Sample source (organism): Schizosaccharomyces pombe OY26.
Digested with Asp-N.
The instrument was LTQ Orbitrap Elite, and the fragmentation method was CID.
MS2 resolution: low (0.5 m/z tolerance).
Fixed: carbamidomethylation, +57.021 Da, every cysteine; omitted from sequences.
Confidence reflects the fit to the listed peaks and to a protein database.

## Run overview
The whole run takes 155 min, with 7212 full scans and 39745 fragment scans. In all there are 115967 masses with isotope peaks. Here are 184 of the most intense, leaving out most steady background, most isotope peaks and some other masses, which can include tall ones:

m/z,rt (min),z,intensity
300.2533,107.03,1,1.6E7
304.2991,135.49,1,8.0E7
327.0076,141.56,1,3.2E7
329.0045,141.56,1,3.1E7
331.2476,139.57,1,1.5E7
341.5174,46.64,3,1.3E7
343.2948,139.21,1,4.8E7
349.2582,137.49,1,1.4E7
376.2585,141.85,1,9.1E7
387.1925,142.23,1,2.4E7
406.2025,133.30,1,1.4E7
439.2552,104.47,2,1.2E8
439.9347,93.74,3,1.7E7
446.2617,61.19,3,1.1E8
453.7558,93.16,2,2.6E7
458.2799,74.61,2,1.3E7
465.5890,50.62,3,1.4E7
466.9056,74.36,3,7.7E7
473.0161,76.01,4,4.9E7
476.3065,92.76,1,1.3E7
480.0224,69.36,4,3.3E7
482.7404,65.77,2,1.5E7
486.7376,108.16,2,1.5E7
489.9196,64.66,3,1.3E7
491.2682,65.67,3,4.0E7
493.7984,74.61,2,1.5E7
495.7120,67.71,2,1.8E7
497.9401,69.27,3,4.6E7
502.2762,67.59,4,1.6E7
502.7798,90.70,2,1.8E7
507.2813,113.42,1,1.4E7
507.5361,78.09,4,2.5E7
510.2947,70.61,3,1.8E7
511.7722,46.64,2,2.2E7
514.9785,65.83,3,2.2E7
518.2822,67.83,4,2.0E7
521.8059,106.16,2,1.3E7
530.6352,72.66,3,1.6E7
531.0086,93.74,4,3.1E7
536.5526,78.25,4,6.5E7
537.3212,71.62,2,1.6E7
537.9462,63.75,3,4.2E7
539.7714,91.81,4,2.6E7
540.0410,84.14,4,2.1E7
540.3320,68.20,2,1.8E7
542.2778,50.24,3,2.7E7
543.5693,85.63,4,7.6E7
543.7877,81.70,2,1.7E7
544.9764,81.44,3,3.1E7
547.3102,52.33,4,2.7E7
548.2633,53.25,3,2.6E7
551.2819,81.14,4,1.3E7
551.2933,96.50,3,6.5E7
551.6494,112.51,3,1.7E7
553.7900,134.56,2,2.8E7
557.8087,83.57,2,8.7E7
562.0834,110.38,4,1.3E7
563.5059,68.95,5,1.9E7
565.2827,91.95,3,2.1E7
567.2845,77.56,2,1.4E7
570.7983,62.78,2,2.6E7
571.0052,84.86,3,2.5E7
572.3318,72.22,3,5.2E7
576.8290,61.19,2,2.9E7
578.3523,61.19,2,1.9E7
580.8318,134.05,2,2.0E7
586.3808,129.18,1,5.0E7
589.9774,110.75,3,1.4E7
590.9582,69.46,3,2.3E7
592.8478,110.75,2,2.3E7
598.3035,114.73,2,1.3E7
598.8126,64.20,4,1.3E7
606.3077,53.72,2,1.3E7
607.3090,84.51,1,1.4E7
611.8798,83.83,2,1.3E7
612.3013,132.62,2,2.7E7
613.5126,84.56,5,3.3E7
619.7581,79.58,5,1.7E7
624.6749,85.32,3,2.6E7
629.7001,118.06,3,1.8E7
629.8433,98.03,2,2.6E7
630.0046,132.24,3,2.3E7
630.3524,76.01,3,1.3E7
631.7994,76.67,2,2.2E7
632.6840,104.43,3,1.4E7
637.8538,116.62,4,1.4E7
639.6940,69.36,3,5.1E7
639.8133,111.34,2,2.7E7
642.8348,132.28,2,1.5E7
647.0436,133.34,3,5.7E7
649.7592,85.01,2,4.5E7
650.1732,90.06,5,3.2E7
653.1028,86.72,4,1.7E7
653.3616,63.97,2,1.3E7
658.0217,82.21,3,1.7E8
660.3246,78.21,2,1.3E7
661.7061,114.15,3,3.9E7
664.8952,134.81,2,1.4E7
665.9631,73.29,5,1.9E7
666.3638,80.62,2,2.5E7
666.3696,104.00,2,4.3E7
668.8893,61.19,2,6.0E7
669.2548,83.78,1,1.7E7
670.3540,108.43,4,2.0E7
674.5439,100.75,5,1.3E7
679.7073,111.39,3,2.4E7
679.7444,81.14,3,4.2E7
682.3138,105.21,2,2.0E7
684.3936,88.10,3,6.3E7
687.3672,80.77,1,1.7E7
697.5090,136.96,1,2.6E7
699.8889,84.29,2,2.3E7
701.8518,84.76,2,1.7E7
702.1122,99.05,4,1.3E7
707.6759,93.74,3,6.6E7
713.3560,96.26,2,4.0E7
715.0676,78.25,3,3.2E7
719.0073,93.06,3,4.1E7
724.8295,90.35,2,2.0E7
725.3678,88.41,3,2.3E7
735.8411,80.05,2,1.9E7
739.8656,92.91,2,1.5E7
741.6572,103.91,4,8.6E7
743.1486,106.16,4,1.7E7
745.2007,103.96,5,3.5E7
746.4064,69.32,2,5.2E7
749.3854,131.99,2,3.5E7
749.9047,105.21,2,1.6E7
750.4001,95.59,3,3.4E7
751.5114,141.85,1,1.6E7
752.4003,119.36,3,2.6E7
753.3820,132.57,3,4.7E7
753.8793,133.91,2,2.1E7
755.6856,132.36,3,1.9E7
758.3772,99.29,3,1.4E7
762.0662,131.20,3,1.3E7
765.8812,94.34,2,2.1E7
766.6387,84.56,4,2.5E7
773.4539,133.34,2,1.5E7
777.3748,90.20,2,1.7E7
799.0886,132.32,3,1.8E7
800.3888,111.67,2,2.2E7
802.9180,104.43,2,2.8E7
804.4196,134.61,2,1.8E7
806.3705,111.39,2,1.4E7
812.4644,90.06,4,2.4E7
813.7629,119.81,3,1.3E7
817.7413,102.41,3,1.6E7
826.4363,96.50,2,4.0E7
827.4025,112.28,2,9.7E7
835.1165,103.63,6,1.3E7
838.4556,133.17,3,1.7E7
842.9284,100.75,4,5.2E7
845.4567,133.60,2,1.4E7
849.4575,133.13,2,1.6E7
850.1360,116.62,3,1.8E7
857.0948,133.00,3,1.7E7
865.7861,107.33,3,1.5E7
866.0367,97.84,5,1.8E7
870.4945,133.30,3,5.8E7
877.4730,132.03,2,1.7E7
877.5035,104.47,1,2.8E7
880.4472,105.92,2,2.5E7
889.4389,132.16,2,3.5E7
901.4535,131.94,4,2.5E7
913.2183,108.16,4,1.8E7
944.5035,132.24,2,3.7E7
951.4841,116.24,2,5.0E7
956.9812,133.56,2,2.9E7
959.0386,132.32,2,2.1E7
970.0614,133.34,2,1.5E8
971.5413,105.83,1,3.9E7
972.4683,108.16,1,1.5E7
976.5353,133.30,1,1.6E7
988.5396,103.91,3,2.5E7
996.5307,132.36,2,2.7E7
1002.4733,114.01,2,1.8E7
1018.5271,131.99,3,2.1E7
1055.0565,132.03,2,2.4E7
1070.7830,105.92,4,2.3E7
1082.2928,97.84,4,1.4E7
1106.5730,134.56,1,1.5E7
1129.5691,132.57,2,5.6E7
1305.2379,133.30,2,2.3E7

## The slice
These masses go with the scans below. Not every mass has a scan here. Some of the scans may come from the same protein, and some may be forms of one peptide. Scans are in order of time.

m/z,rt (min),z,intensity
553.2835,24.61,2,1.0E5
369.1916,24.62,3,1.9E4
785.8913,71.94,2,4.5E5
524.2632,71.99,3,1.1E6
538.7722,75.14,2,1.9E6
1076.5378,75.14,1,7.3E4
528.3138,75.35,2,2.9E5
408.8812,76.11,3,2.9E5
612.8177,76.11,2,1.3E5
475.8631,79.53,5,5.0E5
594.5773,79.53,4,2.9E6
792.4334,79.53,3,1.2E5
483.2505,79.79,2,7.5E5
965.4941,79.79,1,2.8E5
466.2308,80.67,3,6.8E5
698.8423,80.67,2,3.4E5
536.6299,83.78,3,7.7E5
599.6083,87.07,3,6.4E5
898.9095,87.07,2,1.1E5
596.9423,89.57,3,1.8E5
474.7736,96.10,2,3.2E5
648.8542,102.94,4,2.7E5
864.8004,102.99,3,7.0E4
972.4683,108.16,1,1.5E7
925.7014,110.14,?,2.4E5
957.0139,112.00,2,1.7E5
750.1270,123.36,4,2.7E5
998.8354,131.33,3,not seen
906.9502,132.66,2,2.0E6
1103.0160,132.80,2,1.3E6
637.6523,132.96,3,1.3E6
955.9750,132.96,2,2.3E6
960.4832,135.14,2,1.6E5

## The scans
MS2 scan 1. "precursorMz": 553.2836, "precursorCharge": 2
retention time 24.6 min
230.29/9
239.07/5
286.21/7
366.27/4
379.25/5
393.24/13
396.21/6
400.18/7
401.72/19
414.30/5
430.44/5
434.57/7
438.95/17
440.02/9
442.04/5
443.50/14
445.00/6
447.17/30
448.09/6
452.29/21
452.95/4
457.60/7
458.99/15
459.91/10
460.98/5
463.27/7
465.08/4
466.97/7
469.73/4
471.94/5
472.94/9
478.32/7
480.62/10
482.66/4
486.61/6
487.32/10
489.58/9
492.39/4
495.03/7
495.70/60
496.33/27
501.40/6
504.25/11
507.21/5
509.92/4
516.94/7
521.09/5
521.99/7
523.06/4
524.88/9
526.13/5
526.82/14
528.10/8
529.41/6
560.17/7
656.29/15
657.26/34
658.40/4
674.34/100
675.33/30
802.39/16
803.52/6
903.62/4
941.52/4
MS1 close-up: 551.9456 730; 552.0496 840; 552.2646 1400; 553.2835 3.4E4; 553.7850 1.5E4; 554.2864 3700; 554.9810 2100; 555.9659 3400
Annotated peaks: 447.17 = y4, 674.34 = y6 +QV, 802.39 = y7 +K, 401.72 = y7²⁺, 452.29 = y8²⁺ +T, 495.70 = y9²⁺ +S, 560.17 = b5, 656.29 = y6-H2O, 657.26 = y6-NH3, 286.21 = b3-H2O, 414.30 = b4-H2O, 941.52 = b9-H2O, 448.09 = y4+i, 658.40 = y6-NH3+i, 675.33 = y6+i, 803.52 = y7+i
Potential peptides: {"DSTKQVRGSQ": 0.99}

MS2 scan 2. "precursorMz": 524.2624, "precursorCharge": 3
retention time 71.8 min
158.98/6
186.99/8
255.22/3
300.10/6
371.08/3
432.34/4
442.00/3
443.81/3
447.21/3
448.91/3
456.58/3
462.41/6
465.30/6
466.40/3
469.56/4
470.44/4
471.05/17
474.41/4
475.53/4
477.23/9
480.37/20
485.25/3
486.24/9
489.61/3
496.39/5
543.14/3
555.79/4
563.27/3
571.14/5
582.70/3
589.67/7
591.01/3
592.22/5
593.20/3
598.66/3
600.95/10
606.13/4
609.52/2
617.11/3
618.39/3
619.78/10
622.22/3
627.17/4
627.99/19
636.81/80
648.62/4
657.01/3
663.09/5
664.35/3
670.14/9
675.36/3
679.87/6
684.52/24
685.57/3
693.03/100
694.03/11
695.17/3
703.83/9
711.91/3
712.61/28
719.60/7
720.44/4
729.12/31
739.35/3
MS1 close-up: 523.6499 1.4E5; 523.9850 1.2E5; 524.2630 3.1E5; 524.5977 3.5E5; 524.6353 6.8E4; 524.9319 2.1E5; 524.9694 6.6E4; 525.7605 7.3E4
Annotated peaks: 592.22 = y5, 739.35 = y6 +F, 600.95 = y10²⁺, 636.81 = y11²⁺ +A, 693.03 = y12²⁺ +L, 486.24 = y13³⁺ +A, 186.99 = b2 +DA, 300.10 = b3 +L, 371.08 = b4 +A, 712.61 = b13²⁺, 158.98 = a2, 703.83 = b13-NH3²⁺ or b13-H2O²⁺
Potential peptides: {"DALAKFGEFKSTQE": 0.99}

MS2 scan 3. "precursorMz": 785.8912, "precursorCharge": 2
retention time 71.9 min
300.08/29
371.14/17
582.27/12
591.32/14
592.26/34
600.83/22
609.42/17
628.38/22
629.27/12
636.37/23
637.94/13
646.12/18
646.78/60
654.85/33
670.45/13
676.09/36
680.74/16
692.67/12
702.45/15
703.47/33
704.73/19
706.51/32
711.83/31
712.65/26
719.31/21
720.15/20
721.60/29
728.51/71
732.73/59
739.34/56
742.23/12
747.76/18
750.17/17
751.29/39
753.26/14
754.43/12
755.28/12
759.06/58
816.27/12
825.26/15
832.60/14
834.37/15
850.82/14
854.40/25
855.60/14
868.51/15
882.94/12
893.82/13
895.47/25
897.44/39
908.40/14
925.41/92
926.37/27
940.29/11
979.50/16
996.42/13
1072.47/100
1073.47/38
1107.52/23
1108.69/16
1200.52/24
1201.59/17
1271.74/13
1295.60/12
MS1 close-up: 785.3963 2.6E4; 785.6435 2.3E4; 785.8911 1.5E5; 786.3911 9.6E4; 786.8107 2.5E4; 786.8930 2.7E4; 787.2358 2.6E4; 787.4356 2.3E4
The same neutral mass as scan 2, in a different charge state and at about the same time. The peaks in common include that scan's b3, b4, y5, y6, y10²⁺ and y11²⁺.
Annotated peaks: 592.26 = y5, 739.34 = y6 +F, 868.51 = y7 +E, 925.41 = y8 +G, 1072.47 = y9 +F, 1200.52 = y10 +K, 600.83 = y10²⁺, 1271.74 = y11 +A, 636.37 = y11²⁺, 728.51 = y13²⁺ +AL, 300.08 = b3 +DAL, 371.14 = b4 +A, 979.50 = b9, 1107.52 = b10 +K, 1295.60 = b12 +ST, 908.40 = y8-NH3, 628.38 = b6-H2O, 926.37 = y8+i, 1073.47 = y9+i, 1108.69 = b10+i, 1201.59 = y10+i
Potential peptides: {"DALAKFGEFKSTQE": 0.99}

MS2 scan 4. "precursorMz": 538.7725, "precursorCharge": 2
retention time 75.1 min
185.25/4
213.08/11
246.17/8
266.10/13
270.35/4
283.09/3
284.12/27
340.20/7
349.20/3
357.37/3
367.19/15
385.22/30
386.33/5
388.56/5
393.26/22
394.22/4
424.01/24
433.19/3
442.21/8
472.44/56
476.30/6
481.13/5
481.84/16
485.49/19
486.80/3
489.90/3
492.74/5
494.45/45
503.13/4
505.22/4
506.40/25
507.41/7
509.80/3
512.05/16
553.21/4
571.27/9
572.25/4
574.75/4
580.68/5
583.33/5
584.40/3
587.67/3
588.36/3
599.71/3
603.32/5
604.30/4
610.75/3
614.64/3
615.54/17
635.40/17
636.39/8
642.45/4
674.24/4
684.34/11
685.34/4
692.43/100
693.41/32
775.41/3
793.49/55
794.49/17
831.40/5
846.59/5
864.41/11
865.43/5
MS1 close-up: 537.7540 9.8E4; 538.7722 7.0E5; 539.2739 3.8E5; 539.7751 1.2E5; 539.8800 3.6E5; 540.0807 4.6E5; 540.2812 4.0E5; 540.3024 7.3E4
Annotated peaks: 246.17 = y2 +RA, 393.26 = y3 +F, 506.40 = y4 +I, 635.40 = y5 +E, 692.43 = y6 +G, 793.49 = y7 +T, 864.41 = y8 +A, 213.08 = b2 +DP, 284.12 = b3 +A, 385.22 = b4 +T, 442.21 = b5 +G, 571.27 = b6 +E, 684.34 = b7 +I, 831.40 = b8 +F, 494.45 = b9²⁺ +R, 775.41 = y7-H2O, 472.44 = y9-H2O²⁺, 266.10 = b3-H2O, 367.19 = b4-H2O, 553.21 = b6-H2O, 386.33 = b4+i, 394.22 = y3+i, 507.41 = y4+i, 572.25 = b6+i, 636.39 = y5+i, 685.34 = b7+i, 693.41 = y6+i, 794.49 = y7+i, 865.43 = y8+i
Potential peptides: {"DPATGEIFRA": 0.99}

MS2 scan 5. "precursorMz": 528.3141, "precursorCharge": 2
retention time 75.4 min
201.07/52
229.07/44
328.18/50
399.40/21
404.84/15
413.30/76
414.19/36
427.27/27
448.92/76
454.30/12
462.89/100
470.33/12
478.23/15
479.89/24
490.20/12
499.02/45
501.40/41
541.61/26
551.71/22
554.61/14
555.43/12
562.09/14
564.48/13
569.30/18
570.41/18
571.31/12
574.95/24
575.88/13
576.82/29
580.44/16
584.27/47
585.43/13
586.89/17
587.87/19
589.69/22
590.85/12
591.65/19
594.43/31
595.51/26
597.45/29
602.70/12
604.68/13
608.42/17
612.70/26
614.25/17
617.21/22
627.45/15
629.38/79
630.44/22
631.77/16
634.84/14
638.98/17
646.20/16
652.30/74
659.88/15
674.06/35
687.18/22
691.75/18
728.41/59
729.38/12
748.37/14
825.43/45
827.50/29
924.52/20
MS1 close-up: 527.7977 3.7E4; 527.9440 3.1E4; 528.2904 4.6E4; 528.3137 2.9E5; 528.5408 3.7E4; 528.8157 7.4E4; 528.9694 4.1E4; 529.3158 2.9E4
Annotated peaks: 501.40 = y4, 629.38 = y5 +Q, 728.41 = y6 +V, 827.50 = y7 +V, 229.07 = b2 +DI, 328.18 = b3 +V, 427.27 = b4 +V, 825.43 = b7 +QNR, 413.30 = b7²⁺, 924.52 = b8 +V, 462.89 = b8²⁺, 652.30 = b6-NH3, 201.07 = a2, 630.44 = y5+i, 729.38 = y6+i
Potential peptides: {"DIVVQNRVL": 0.99}

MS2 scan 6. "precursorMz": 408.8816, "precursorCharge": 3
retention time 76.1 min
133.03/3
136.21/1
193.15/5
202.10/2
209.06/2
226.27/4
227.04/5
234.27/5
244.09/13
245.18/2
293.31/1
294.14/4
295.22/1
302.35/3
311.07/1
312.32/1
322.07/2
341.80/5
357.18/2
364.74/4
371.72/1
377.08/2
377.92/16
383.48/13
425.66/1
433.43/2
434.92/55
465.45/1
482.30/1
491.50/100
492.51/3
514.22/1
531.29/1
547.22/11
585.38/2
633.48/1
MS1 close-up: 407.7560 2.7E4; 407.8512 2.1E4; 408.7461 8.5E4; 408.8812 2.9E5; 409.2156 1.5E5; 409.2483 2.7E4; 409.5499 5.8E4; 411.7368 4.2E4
Annotated peaks: 341.80 = y5²⁺, 434.92 = y7²⁺ +GE, 491.50 = y8²⁺ +L, 244.09 = b2 +DQ, 227.04 = b2-NH3
Potential peptides: {"DQLGELMKKY": 0.90}

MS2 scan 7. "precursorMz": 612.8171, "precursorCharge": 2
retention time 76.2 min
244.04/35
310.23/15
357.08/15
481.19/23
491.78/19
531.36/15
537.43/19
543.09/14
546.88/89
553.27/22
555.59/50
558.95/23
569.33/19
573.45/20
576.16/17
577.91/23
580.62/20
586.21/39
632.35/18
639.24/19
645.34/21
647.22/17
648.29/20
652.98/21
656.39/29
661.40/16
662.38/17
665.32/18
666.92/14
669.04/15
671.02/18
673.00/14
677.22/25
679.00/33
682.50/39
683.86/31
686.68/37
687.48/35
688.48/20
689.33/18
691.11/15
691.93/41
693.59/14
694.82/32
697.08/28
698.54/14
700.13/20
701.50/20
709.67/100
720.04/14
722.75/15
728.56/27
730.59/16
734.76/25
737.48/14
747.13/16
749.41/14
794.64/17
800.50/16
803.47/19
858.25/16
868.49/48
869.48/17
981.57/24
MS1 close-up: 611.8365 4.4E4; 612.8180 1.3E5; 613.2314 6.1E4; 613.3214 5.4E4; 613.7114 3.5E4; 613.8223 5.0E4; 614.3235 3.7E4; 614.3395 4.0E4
Annotated peaks: 310.23 = y2 +KY, 569.33 = y4 +MK, 682.50 = y5 +L, 868.49 = y7 +GE, 981.57 = y8 +L, 555.59 = y9²⁺ +Q, 244.04 = b2 +DQ, 357.08 = b3 +L, 656.39 = b6 +GEL, 869.48 = y7+i
Potential peptides: {"DQLGELMKKY": 0.99}

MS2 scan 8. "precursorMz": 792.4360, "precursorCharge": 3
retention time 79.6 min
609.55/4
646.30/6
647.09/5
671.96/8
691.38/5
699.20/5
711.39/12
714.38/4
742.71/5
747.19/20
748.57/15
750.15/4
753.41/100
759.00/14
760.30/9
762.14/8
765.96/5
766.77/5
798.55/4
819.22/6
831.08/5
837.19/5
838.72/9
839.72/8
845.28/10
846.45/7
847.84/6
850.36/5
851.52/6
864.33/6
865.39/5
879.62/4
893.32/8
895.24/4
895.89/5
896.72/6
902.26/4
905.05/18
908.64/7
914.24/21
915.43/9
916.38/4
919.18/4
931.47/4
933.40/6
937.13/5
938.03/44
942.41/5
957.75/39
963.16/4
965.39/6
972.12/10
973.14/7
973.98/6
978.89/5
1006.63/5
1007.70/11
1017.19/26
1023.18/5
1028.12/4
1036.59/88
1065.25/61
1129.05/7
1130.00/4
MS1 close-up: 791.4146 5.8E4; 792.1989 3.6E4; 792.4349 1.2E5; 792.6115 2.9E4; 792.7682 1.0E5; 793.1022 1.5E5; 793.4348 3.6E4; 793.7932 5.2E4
Annotated peaks: 646.30 = y6, 1036.59 = y19²⁺, 845.28 = b8, 1065.25 = b20²⁺, 846.45 = b8+i
Potential peptides: {"ESSKNADLKRLSKSNASIAEVK": 0.85}

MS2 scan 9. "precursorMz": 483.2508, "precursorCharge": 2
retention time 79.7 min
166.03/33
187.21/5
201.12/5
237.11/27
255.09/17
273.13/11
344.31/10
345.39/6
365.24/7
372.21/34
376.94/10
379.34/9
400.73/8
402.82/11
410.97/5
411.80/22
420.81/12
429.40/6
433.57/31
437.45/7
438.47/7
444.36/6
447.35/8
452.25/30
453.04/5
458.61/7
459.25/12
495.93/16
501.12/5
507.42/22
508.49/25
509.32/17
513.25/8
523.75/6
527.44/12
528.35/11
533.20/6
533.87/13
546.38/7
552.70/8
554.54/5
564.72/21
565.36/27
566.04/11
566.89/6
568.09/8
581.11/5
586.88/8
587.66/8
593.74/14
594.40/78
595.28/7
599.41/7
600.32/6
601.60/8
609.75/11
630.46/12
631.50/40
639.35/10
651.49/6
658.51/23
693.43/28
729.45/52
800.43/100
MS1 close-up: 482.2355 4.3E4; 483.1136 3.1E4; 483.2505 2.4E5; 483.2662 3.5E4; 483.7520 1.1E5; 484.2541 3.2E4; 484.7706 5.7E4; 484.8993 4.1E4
Annotated peaks: 166.03 = y1 +F, 237.11 = y2 +A, 379.34 = y4 +AA, 507.42 = y5 +K, 594.40 = y6 +S, 693.43 = y7 +V, 411.80 = y8²⁺ +E, 273.13 = b2 +(+42.01)-TE, 372.21 = b3 +V, 459.25 = b4 +S, 658.51 = b6 +KA, 729.45 = b7 +A, 800.43 = b8 +A, 255.09 = b2-H2O, 344.31 = a3, 595.28 = y6+i
Potential peptides: {"(+42.01)-TEVSKAAAF": 0.99}

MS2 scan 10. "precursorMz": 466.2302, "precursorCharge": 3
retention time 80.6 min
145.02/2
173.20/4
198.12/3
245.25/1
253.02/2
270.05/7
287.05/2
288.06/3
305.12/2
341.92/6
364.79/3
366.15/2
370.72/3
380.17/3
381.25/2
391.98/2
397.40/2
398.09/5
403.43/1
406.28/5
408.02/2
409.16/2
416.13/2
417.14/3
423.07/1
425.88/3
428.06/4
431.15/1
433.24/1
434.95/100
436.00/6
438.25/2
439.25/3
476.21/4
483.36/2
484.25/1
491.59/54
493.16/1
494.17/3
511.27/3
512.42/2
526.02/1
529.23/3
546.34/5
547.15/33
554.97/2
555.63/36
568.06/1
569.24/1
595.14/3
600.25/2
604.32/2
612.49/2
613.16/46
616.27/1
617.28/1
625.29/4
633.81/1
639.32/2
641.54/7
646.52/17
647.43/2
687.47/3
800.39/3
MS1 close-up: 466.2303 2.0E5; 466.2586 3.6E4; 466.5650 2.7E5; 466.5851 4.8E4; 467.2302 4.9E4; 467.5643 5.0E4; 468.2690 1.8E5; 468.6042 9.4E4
Against scan 6, the neutral mass is about 172.05 Da heavier. The peaks in common include scan 6's y7²⁺ and y8²⁺. Moved by the same mass: scan 6's b2 to 416.13 (b4 here).
Annotated peaks: 434.95 = y7²⁺, 491.59 = y8²⁺ +L, 555.63 = y9²⁺ +Q, 613.16 = y10²⁺ +D, 641.54 = y11²⁺ +G, 173.20 = b2 +DG, 288.06 = b3 +D, 416.13 = b4 +Q, 529.23 = b5 +L, 270.05 = b3-H2O, 511.27 = b5-H2O
Potential peptides: {"DGDQLGELMKKY": 0.99}

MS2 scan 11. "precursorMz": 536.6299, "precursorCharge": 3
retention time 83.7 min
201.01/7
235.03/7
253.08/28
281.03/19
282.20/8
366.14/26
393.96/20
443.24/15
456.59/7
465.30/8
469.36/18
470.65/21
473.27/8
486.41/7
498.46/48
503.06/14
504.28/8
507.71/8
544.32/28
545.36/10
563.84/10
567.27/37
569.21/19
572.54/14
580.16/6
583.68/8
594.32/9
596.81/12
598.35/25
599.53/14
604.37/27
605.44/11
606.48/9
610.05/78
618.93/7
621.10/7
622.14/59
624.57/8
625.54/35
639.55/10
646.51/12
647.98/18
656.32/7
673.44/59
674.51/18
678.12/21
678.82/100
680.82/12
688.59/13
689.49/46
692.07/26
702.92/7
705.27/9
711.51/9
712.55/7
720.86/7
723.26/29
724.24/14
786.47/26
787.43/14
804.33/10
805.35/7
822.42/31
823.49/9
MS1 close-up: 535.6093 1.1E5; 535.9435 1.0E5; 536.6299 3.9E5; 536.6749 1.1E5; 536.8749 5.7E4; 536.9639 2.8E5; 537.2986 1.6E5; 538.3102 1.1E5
Annotated peaks: 473.27 = y4, 544.32 = y5 +A, 673.44 = y6 +E, 786.47 = y7 +L, 393.96 = y7²⁺, 443.24 = y8²⁺ +V, 507.71 = y9²⁺ +E, 572.54 = y10²⁺ +E, 622.14 = y11²⁺ +V, 678.82 = y12²⁺ +L, 498.46 = y13³⁺ +H, 253.08 = b2 +DH, 366.14 = b3 +L, 465.30 = b4 +V, 594.32 = b5 +E, 723.26 = b6 +E, 822.42 = b7 +V, 646.51 = b11²⁺, 702.92 = b12²⁺ +L, 656.32 = y6-NH3, 235.03 = b2-H2O, 705.27 = b6-H2O, 804.33 = b7-H2O, 545.36 = y5+i, 674.51 = y6+i, 724.24 = b6+i, 787.43 = y7+i, 823.49 = b7+i
Potential peptides: {"DHLVEEVLEARLKG": 0.99}

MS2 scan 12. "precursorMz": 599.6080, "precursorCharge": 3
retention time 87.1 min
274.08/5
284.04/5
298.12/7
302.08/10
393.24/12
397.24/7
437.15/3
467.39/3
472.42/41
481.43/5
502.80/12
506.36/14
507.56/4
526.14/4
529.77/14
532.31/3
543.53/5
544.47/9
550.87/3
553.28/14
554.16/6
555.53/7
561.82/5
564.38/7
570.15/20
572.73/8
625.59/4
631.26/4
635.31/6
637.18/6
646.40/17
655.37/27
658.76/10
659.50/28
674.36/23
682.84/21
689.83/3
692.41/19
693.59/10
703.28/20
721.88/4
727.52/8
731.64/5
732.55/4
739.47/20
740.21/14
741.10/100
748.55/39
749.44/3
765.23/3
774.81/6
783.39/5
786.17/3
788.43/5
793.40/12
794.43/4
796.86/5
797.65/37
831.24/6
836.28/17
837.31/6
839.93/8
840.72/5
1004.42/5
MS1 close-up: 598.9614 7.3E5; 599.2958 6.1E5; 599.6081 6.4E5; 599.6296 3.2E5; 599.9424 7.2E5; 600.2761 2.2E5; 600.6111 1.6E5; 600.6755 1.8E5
Against scan 4, the neutral mass is about 720.27 Da heavier. Recurring here: that scan's y3, y4, y5, y6 and y7. Moved by the same mass: that scan's b3 to 1004.42 (b8 here).
Annotated peaks: 393.24 = y3 +FRA, 506.36 = y4 +I, 635.31 = y5 +E, 692.41 = y6 +G, 793.40 = y7 +T, 397.24 = y7²⁺, 481.43 = y9²⁺ +PA, 682.84 = y12²⁺ +CKD, 748.55 = y13²⁺ +M, 302.08 = b2 +DW, 836.28 = b6, 1004.42 = b8 +PA, 502.80 = b8²⁺, 553.28 = b9²⁺ +T, 646.40 = b11²⁺ +GE, 570.15 = b14³⁺ +IFR, 472.42 = y9-H2O²⁺, 529.77 = y10-H2O²⁺, 739.47 = y13-H2O²⁺, 544.47 = b9-H2O²⁺, 274.08 = a2, 703.28 = b5-H2O or b12²⁺, 693.59 = y6+i, 794.43 = y7+i, 837.31 = b6+i
Potential peptides: {"DWMCKDPATGEIFRA": 0.99}

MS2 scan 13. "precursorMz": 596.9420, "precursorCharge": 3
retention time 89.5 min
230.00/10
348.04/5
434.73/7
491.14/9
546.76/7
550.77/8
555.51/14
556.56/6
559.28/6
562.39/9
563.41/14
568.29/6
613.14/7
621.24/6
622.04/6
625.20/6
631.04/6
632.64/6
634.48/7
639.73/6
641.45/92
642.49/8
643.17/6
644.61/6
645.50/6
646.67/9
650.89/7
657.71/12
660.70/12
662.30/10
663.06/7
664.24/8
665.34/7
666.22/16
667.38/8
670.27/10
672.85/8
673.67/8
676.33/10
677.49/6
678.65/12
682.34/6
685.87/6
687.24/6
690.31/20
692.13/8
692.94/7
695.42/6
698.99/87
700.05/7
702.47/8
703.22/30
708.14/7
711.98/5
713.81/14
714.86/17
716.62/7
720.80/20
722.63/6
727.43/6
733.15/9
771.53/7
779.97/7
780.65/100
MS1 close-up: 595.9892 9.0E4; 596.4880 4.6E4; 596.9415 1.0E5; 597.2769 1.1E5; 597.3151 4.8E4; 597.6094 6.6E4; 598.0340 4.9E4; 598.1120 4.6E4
Annotated peaks: 682.34 = y5, 555.51 = y9²⁺, 641.45 = y11²⁺ +GD, 698.99 = y12²⁺ +D, 780.65 = y13²⁺ +Y, 230.00 = b2 +DN, 676.33 = b12²⁺, 662.30 = b6-H2O, 491.14 = b4-NH3 or y8²⁺
Potential peptides: {"DNYDGDQLGELMKKY": 0.98}

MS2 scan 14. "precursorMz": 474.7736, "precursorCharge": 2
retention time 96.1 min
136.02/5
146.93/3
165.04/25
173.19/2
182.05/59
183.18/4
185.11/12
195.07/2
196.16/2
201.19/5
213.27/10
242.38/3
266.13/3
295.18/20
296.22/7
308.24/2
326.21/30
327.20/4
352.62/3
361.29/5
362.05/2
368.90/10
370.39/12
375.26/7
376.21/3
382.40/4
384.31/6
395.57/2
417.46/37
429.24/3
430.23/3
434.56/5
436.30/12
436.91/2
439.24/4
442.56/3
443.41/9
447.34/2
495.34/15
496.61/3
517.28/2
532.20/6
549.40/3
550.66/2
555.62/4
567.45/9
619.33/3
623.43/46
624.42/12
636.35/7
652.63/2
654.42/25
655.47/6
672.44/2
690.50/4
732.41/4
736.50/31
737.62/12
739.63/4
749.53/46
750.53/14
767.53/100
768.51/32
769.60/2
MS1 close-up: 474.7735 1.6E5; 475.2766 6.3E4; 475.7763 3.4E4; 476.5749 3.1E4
Annotated peaks: 182.05 = y1 +Y, 295.18 = y2 +L, 495.34 = y4 +LS, 623.43 = y5 +K, 736.50 = y6 +L, 368.90 = y6²⁺, 417.46 = y7²⁺ +P, 213.27 = b2 +DP, 326.21 = b3 +L, 567.45 = b5 +KL, 654.42 = b6 +S, 767.53 = b7 +L, 195.07 = b2-H2O, 308.24 = b3-H2O, 436.30 = b4-H2O, 549.40 = b5-H2O, 636.35 = b6-H2O, 749.53 = b7-H2O, 185.11 = a2, 624.42 = y5+i, 655.47 = b6+i, 737.62 = y6+i, 768.51 = b7+i
Potential peptides: {"DPLKLSLY": 0.99}

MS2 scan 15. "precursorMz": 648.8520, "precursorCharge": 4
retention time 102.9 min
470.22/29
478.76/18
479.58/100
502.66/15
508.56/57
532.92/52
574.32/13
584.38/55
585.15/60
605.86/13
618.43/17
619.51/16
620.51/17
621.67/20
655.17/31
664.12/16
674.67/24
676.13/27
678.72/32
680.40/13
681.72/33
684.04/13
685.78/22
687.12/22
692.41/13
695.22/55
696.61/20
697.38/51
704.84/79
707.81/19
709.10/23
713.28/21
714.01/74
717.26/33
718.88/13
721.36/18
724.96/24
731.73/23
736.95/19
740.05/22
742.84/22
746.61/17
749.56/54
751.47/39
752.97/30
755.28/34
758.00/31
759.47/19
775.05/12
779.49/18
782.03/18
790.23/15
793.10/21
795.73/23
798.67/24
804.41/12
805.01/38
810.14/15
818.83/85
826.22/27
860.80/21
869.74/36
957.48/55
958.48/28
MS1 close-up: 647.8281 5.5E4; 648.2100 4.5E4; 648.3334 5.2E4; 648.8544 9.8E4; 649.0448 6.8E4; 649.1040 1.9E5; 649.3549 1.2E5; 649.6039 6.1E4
Annotated peaks: 618.43 = y5, 957.48 = y8 +PEL, 869.74 = y16²⁺, 620.51 = b12²⁺, 664.12 = b13²⁺ +S, 508.56 = b15³⁺ +VP, 818.83 = b16²⁺ +L, 958.48 = y8+i
Potential peptides: {"DVKSPEKAIATVSVPLPELLHEGY": 0.99}

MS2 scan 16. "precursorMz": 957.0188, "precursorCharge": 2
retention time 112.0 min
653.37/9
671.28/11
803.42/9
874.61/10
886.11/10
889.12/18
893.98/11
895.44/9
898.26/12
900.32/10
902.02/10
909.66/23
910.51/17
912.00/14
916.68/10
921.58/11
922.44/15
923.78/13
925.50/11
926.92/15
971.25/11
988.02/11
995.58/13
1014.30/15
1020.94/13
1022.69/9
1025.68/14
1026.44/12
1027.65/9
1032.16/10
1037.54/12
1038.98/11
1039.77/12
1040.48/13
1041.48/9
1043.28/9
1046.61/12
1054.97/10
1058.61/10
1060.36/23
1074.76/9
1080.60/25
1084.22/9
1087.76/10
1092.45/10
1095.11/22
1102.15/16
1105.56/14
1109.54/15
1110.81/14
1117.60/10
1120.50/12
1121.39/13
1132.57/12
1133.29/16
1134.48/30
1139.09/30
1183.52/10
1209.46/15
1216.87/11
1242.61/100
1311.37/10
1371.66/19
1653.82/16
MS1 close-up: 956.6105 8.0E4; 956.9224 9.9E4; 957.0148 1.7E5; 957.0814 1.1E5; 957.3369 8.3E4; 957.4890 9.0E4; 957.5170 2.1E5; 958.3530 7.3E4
Annotated peaks: 803.42 = y7, 1242.61 = y11, 1371.66 = y12 +E, 671.28 = b6, 1653.82 = b15, 653.37 = b6-H2O, 1092.45 = b10-H2O
Potential peptides: {"DLLSLEPNVESQQSIKL": 0.90}

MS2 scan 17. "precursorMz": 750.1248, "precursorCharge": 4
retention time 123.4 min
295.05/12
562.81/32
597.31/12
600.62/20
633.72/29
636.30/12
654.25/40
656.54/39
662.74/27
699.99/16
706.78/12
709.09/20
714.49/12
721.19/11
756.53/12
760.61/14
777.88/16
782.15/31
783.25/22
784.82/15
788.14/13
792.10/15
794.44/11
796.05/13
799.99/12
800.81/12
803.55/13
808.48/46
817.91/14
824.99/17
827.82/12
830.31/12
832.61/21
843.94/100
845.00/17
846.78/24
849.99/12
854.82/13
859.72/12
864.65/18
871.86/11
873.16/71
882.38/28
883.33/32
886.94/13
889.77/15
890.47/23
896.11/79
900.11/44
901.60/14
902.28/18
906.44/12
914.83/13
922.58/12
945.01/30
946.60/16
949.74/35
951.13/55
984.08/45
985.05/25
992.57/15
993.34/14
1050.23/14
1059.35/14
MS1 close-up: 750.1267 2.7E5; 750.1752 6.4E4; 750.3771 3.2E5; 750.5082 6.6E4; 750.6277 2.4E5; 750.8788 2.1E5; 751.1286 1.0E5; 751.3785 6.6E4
Annotated peaks: 295.05 = y2 +FE, 597.31 = y5 +KSS, 654.25 = y6 +G, 882.38 = y8 +VE, 562.81 = b16³⁺, 900.11 = b17²⁺ +L, 949.74 = b18²⁺ +V, 782.15 = b22³⁺, 873.16 = b25³⁺ +GKS, 951.13 = b27³⁺ +SF, 636.30 = y6-H2O, 984.08 = b19-H2O²⁺
Potential peptides: {"DSTKQVRGSQDEVIAALVSMVEGKSSFE": 0.90}

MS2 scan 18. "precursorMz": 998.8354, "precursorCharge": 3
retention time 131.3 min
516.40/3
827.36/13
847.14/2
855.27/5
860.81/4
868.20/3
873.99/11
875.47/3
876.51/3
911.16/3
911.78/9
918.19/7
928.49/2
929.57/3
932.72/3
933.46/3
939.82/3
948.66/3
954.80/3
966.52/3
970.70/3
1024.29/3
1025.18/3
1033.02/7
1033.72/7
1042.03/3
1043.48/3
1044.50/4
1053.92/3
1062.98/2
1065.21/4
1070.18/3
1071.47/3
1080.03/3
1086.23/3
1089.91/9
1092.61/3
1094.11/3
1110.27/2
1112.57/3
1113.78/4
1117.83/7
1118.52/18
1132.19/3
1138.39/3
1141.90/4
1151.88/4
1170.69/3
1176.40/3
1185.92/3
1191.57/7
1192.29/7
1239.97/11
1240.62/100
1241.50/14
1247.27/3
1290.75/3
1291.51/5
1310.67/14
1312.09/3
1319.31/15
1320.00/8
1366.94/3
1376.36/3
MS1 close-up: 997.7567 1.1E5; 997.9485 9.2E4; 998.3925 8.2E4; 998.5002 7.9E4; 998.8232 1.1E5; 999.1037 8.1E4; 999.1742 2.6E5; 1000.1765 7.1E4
Annotated peaks: 875.47 = y14²⁺, 1033.02 = y17²⁺ +TVD, 1089.91 = y18²⁺ +L, 1118.52 = y19²⁺ +G, 1191.57 = y20²⁺ +F, 1240.62 = y21²⁺ +P, 827.36 = y21³⁺, 1290.75 = y22²⁺ +T, 1319.31 = y23²⁺ +G, 873.99 = y23-H2O³⁺, 1112.57 = b11-H2O, 1310.67 = y23-NH3²⁺ or y23-H2O²⁺
Potential peptides: {"DELGTPFGLTVDFETLQNETITLRER": 0.90}

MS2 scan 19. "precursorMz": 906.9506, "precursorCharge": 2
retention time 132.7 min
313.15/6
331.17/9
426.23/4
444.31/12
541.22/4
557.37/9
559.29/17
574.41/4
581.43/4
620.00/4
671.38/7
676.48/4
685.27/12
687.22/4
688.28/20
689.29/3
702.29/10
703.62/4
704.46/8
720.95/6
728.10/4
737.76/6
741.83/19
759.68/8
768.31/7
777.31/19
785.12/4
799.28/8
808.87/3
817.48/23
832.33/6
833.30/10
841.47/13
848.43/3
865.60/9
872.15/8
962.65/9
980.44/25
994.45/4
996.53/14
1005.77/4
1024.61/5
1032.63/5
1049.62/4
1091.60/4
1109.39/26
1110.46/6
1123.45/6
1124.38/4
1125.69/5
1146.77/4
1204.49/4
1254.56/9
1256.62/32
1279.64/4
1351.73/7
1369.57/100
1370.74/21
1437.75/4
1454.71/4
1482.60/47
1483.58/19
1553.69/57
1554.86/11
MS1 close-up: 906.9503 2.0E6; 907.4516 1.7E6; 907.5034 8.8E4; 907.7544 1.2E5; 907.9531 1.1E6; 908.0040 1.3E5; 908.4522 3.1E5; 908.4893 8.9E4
Annotated peaks: 444.31 = y4, 557.37 = y5 +I, 704.46 = y6 +F, 833.30 = y7 +E, 996.53 = y8 +Y, 1125.69 = y9 +E, 1254.56 = y10 +E, 559.29 = b5, 688.28 = b6 +E, 817.48 = b7 +E, 980.44 = b8 +Y, 1109.39 = b9 +E, 1256.62 = b10 +F, 1369.57 = b11 +I, 685.27 = b11²⁺, 1482.60 = b12 +L, 741.83 = b12²⁺, 1553.69 = b13 +A, 777.31 = b13²⁺, 841.47 = b14²⁺ +Q, 313.15 = y3-H2O, 426.23 = y4-H2O, 1437.75 = y12-NH3, 541.22 = b5-H2O, 671.38 = b6-NH3, 799.28 = b7-H2O, 331.17 = y3 or a3, 689.29 = b6+i, 1110.46 = b9+i, 1370.74 = b11+i, 1483.58 = b12+i, 1554.86 = b13+i
Potential peptides: {"DDKTVEEYEFILAQI": 0.99}

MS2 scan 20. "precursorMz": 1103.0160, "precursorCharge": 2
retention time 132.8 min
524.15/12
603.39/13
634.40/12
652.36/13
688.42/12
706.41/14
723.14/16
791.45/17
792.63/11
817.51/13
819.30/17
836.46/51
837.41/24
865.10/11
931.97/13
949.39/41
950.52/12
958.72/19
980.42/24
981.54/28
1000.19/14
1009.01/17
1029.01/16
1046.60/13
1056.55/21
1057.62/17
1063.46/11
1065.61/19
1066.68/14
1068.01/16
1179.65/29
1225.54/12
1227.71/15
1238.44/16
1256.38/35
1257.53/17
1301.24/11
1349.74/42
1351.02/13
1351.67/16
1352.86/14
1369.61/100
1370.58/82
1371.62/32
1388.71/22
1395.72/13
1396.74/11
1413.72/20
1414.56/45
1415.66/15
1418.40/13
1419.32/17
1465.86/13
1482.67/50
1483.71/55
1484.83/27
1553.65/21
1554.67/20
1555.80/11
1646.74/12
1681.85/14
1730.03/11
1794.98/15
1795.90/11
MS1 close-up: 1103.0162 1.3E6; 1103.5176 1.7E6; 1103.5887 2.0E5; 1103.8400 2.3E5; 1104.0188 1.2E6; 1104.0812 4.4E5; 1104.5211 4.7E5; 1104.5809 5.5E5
Compared with scan 19, the neutral mass is about 392.13 Da heavier. Recurring here: that scan's b6, b7, b8, b10, b11, b12 and b13. Moved by the same mass: scan 19's y4 to 836.46 (y7 here), y5 to 949.39 (y8 here), y7 to 1225.54 (y10 here), y8 to 1388.71 (y11 here), y10 to 1646.74 (y13 here).
Annotated peaks: 524.15 = y4, 652.36 = y5 +Q, 723.14 = y6 +A, 836.46 = y7 +L, 949.39 = y8 +I, 1225.54 = y10 +EF, 1388.71 = y11 +Y, 1646.74 = y13 +EE, 688.42 = b6, 817.51 = b7 +E, 980.42 = b8 +Y, 1256.38 = b10 +EF, 1369.61 = b11 +I, 1482.67 = b12 +L, 1553.65 = b13 +A, 1681.85 = b14 +Q, 1794.98 = b15 +I, 819.30 = y7-NH3, 1238.44 = b10-H2O, 1351.67 = b11-H2O, 837.41 = y7+i, 950.52 = y8+i, 1257.53 = b10+i, 1352.86 = b11-H2O+i, 1370.58 = b11+i, 1483.71 = b12+i, 1554.67 = b13+i, 1795.90 = b15+i
Potential peptides: {"DDKTVEEYEFILAQIDNY": 0.99}

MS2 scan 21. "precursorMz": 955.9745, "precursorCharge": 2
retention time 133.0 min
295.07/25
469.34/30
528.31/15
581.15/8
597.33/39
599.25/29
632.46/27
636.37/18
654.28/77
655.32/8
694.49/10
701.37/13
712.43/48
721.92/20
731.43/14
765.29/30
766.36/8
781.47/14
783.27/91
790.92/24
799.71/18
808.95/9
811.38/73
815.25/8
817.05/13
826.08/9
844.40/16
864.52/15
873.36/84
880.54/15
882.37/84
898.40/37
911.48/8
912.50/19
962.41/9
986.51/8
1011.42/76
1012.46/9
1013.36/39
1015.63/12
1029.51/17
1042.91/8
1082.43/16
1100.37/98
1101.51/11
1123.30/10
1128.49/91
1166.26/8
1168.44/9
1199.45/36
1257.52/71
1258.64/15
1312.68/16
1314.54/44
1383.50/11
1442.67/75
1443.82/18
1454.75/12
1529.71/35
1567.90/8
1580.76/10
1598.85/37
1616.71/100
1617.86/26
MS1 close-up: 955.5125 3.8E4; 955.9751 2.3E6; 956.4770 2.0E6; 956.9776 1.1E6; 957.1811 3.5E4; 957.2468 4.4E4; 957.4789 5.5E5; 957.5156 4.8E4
Compared with scan 17, this peptide measures about 1086.54 Da lighter. The peaks in common include that scan's y2, y5, y6 and y8.
Annotated peaks: 295.07 = y2 +FE, 597.33 = y5 +KSS, 654.28 = y6 +G, 783.27 = y7 +E, 882.37 = y8 +V, 1013.36 = y9 +M, 1100.37 = y10 +S, 1199.45 = y11 +V, 1312.68 = y12 +L, 1383.50 = y13 +A, 1454.75 = y14 +A, 528.31 = b5, 599.25 = b6 +A, 712.43 = b7 +L, 811.38 = b8 +V, 898.40 = b9 +S, 1029.51 = b10 +M, 1128.49 = b11 +V, 1257.52 = b12 +E, 1314.54 = b13 +G, 1442.67 = b14 +K, 721.92 = b14²⁺, 1529.71 = b15 +S, 1616.71 = b16 +S, 808.95 = b16²⁺, 1082.43 = y10-H2O, 581.15 = b6-H2O, 1011.42 = b10-H2O, 765.29 = y7-H2O or b15²⁺, 655.32 = y6+i, 1012.46 = b10-H2O+i, 1101.51 = y10+i, 1258.64 = b12+i, 1443.82 = b14+i, 1617.86 = b16+i
Potential peptides: {"DEVIAALVSMVEGKSSFE": 0.99}

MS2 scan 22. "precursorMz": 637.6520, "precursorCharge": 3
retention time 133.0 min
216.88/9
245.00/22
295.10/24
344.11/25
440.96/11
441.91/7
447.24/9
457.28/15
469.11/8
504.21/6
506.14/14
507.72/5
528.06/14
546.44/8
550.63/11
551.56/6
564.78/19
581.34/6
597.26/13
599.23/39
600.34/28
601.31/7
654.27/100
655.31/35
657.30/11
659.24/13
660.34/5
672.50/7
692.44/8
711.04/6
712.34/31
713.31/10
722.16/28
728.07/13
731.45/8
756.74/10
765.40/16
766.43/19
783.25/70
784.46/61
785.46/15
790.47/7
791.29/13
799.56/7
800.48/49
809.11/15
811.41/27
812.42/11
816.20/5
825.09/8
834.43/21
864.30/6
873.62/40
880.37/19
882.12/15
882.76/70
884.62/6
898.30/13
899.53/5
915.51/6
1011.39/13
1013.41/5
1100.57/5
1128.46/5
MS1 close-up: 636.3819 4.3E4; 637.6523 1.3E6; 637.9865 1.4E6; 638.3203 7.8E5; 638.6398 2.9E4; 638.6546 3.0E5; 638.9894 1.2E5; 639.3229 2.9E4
Same neutral mass as scan 21, at another charge and at about the same time. Recurring here: scan 21's b11, b14²⁺, b16²⁺, y2, y5, y6, y7 and y9.
Annotated peaks: 295.10 = y2 +FE, 469.11 = y4 +SS, 597.26 = y5 +K, 654.27 = y6 +G, 783.25 = y7 +E, 1013.41 = y9 +MV, 507.72 = y9²⁺, 550.63 = y10²⁺ +S, 657.30 = y12²⁺ +LV, 692.44 = y13²⁺ +A, 728.07 = y14²⁺ +A, 834.43 = y16²⁺ +VI, 245.00 = b2 +DE, 344.11 = b3 +V, 457.28 = b4 +I, 599.23 = b6 +AA, 712.34 = b7 +L, 811.41 = b8 +V, 1128.46 = b11 +SMV, 564.78 = b11²⁺, 722.16 = b14²⁺ +EGK, 809.11 = b16²⁺ +SS, 882.76 = b17²⁺ +F, 864.30 = y8-H2O, 825.09 = y16-H2O²⁺, 581.34 = b6-H2O, 873.62 = b17-H2O²⁺, 765.40 = b15²⁺ or y7-H2O, 898.30 = y17²⁺ or b9, 655.31 = y6+i, 713.31 = b7+i, 812.42 = b8+i
Potential peptides: {"DEVIAALVSMVEGKSSFE": 0.99}

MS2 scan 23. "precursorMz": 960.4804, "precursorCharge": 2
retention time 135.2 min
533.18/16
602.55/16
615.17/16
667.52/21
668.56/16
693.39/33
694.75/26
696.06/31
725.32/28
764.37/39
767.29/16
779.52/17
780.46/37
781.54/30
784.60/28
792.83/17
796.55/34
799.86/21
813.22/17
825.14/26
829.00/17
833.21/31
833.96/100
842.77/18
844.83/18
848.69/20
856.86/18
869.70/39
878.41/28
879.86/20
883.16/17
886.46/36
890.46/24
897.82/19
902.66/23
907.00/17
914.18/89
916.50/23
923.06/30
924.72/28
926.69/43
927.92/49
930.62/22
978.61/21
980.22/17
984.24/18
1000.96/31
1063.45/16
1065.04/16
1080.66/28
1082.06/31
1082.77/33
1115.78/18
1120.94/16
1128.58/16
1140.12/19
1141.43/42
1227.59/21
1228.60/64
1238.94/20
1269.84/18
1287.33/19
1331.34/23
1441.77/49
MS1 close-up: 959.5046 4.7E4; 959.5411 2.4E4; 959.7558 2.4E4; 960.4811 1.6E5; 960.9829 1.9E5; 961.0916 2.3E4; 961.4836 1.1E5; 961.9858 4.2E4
Annotated peaks: 693.39 = y7, 667.52 = b5, 780.46 = b6 +L, 1128.58 = b9 +YNA, 1227.59 = b10 +V
Potential peptides: {"DIYQFLYNAVNVGSVAF": 0.45, "PVTEKHSVNGSNEFVLY": 0.15}
Different peptides fit this precursor.

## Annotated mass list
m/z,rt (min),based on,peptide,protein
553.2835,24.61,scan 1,DSTKQVRGSQ,grs1
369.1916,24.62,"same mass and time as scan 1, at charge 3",DSTKQVRGSQ,grs1
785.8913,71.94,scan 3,DALAKFGEFKSTQE,grs1
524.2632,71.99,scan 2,DALAKFGEFKSTQE,grs1
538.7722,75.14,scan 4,DPATGEIFRA,grs1
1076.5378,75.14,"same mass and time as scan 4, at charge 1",DPATGEIFRA,grs1
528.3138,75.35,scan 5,DIVVQNRVL,SPCC962.01
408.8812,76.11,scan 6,DQLGELMKKY,grs1
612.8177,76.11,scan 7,DQLGELMKKY,grs1
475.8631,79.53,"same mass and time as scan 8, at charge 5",ESSKNADLKRLSKSNASIAEVK,-
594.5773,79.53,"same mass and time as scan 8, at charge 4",ESSKNADLKRLSKSNASIAEVK,-
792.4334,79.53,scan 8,ESSKNADLKRLSKSNASIAEVK,-
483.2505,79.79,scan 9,(+42.01)-TEVSKAAAF,grs1
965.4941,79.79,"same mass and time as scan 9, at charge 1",(+42.01)-TEVSKAAAF,grs1
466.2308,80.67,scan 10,DGDQLGELMKKY,grs1
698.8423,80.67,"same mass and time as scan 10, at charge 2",DGDQLGELMKKY,grs1
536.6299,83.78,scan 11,DHLVEEVLEARLKG,grs1
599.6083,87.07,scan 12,DWMCKDPATGEIFRA,grs1
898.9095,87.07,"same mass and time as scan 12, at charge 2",DWMCKDPATGEIFRA,grs1
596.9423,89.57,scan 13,DNYDGDQLGELMKKY,grs1
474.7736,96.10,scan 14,DPLKLSLY,SPCC962.01
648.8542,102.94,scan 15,DVKSPEKAIATVSVPLPELLHEGY,SPCC962.01
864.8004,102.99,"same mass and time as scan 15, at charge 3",DVKSPEKAIATVSVPLPELLHEGY,SPCC962.01
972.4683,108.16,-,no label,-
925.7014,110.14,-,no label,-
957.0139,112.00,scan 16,DLLSLEPNVESQQSIKL,SPCC962.01
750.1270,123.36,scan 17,DSTKQVRGSQDEVIAALVSMVEGKSSFE,grs1
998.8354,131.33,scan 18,DELGTPFGLTVDFETLQNETITLRER,grs1
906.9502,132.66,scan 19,DDKTVEEYEFILAQI,grs1
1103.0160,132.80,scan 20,DDKTVEEYEFILAQIDNY,grs1
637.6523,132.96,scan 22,DEVIAALVSMVEGKSSFE,grs1
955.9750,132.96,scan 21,DEVIAALVSMVEGKSSFE,grs1
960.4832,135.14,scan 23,DIYQFLYNAVNVGSVAF (only a guess),"SPCC962.01, if the peptide is right"

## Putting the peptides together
- Scans 1, 2, 3, 4, 6, 7, 9, 10, 11, 12, 13, 17, 18, 19, 20, 21 and 22: 14 peptides of Putative glycine--tRNA ligase (grs1, Q10179). These scans cover residues 2-10, 91-119, 154-183 and 585-652 of its 652 residues.
- Scans 5, 14, 15 and 16: 4 peptides of Uncharacterized protein C962.01 (SPCC962.01, O14065). These scans cover residues 547-554, 695-718, 1130-1138 and 1163-1179 of its 1429 residues. Scan 23 may belong here too.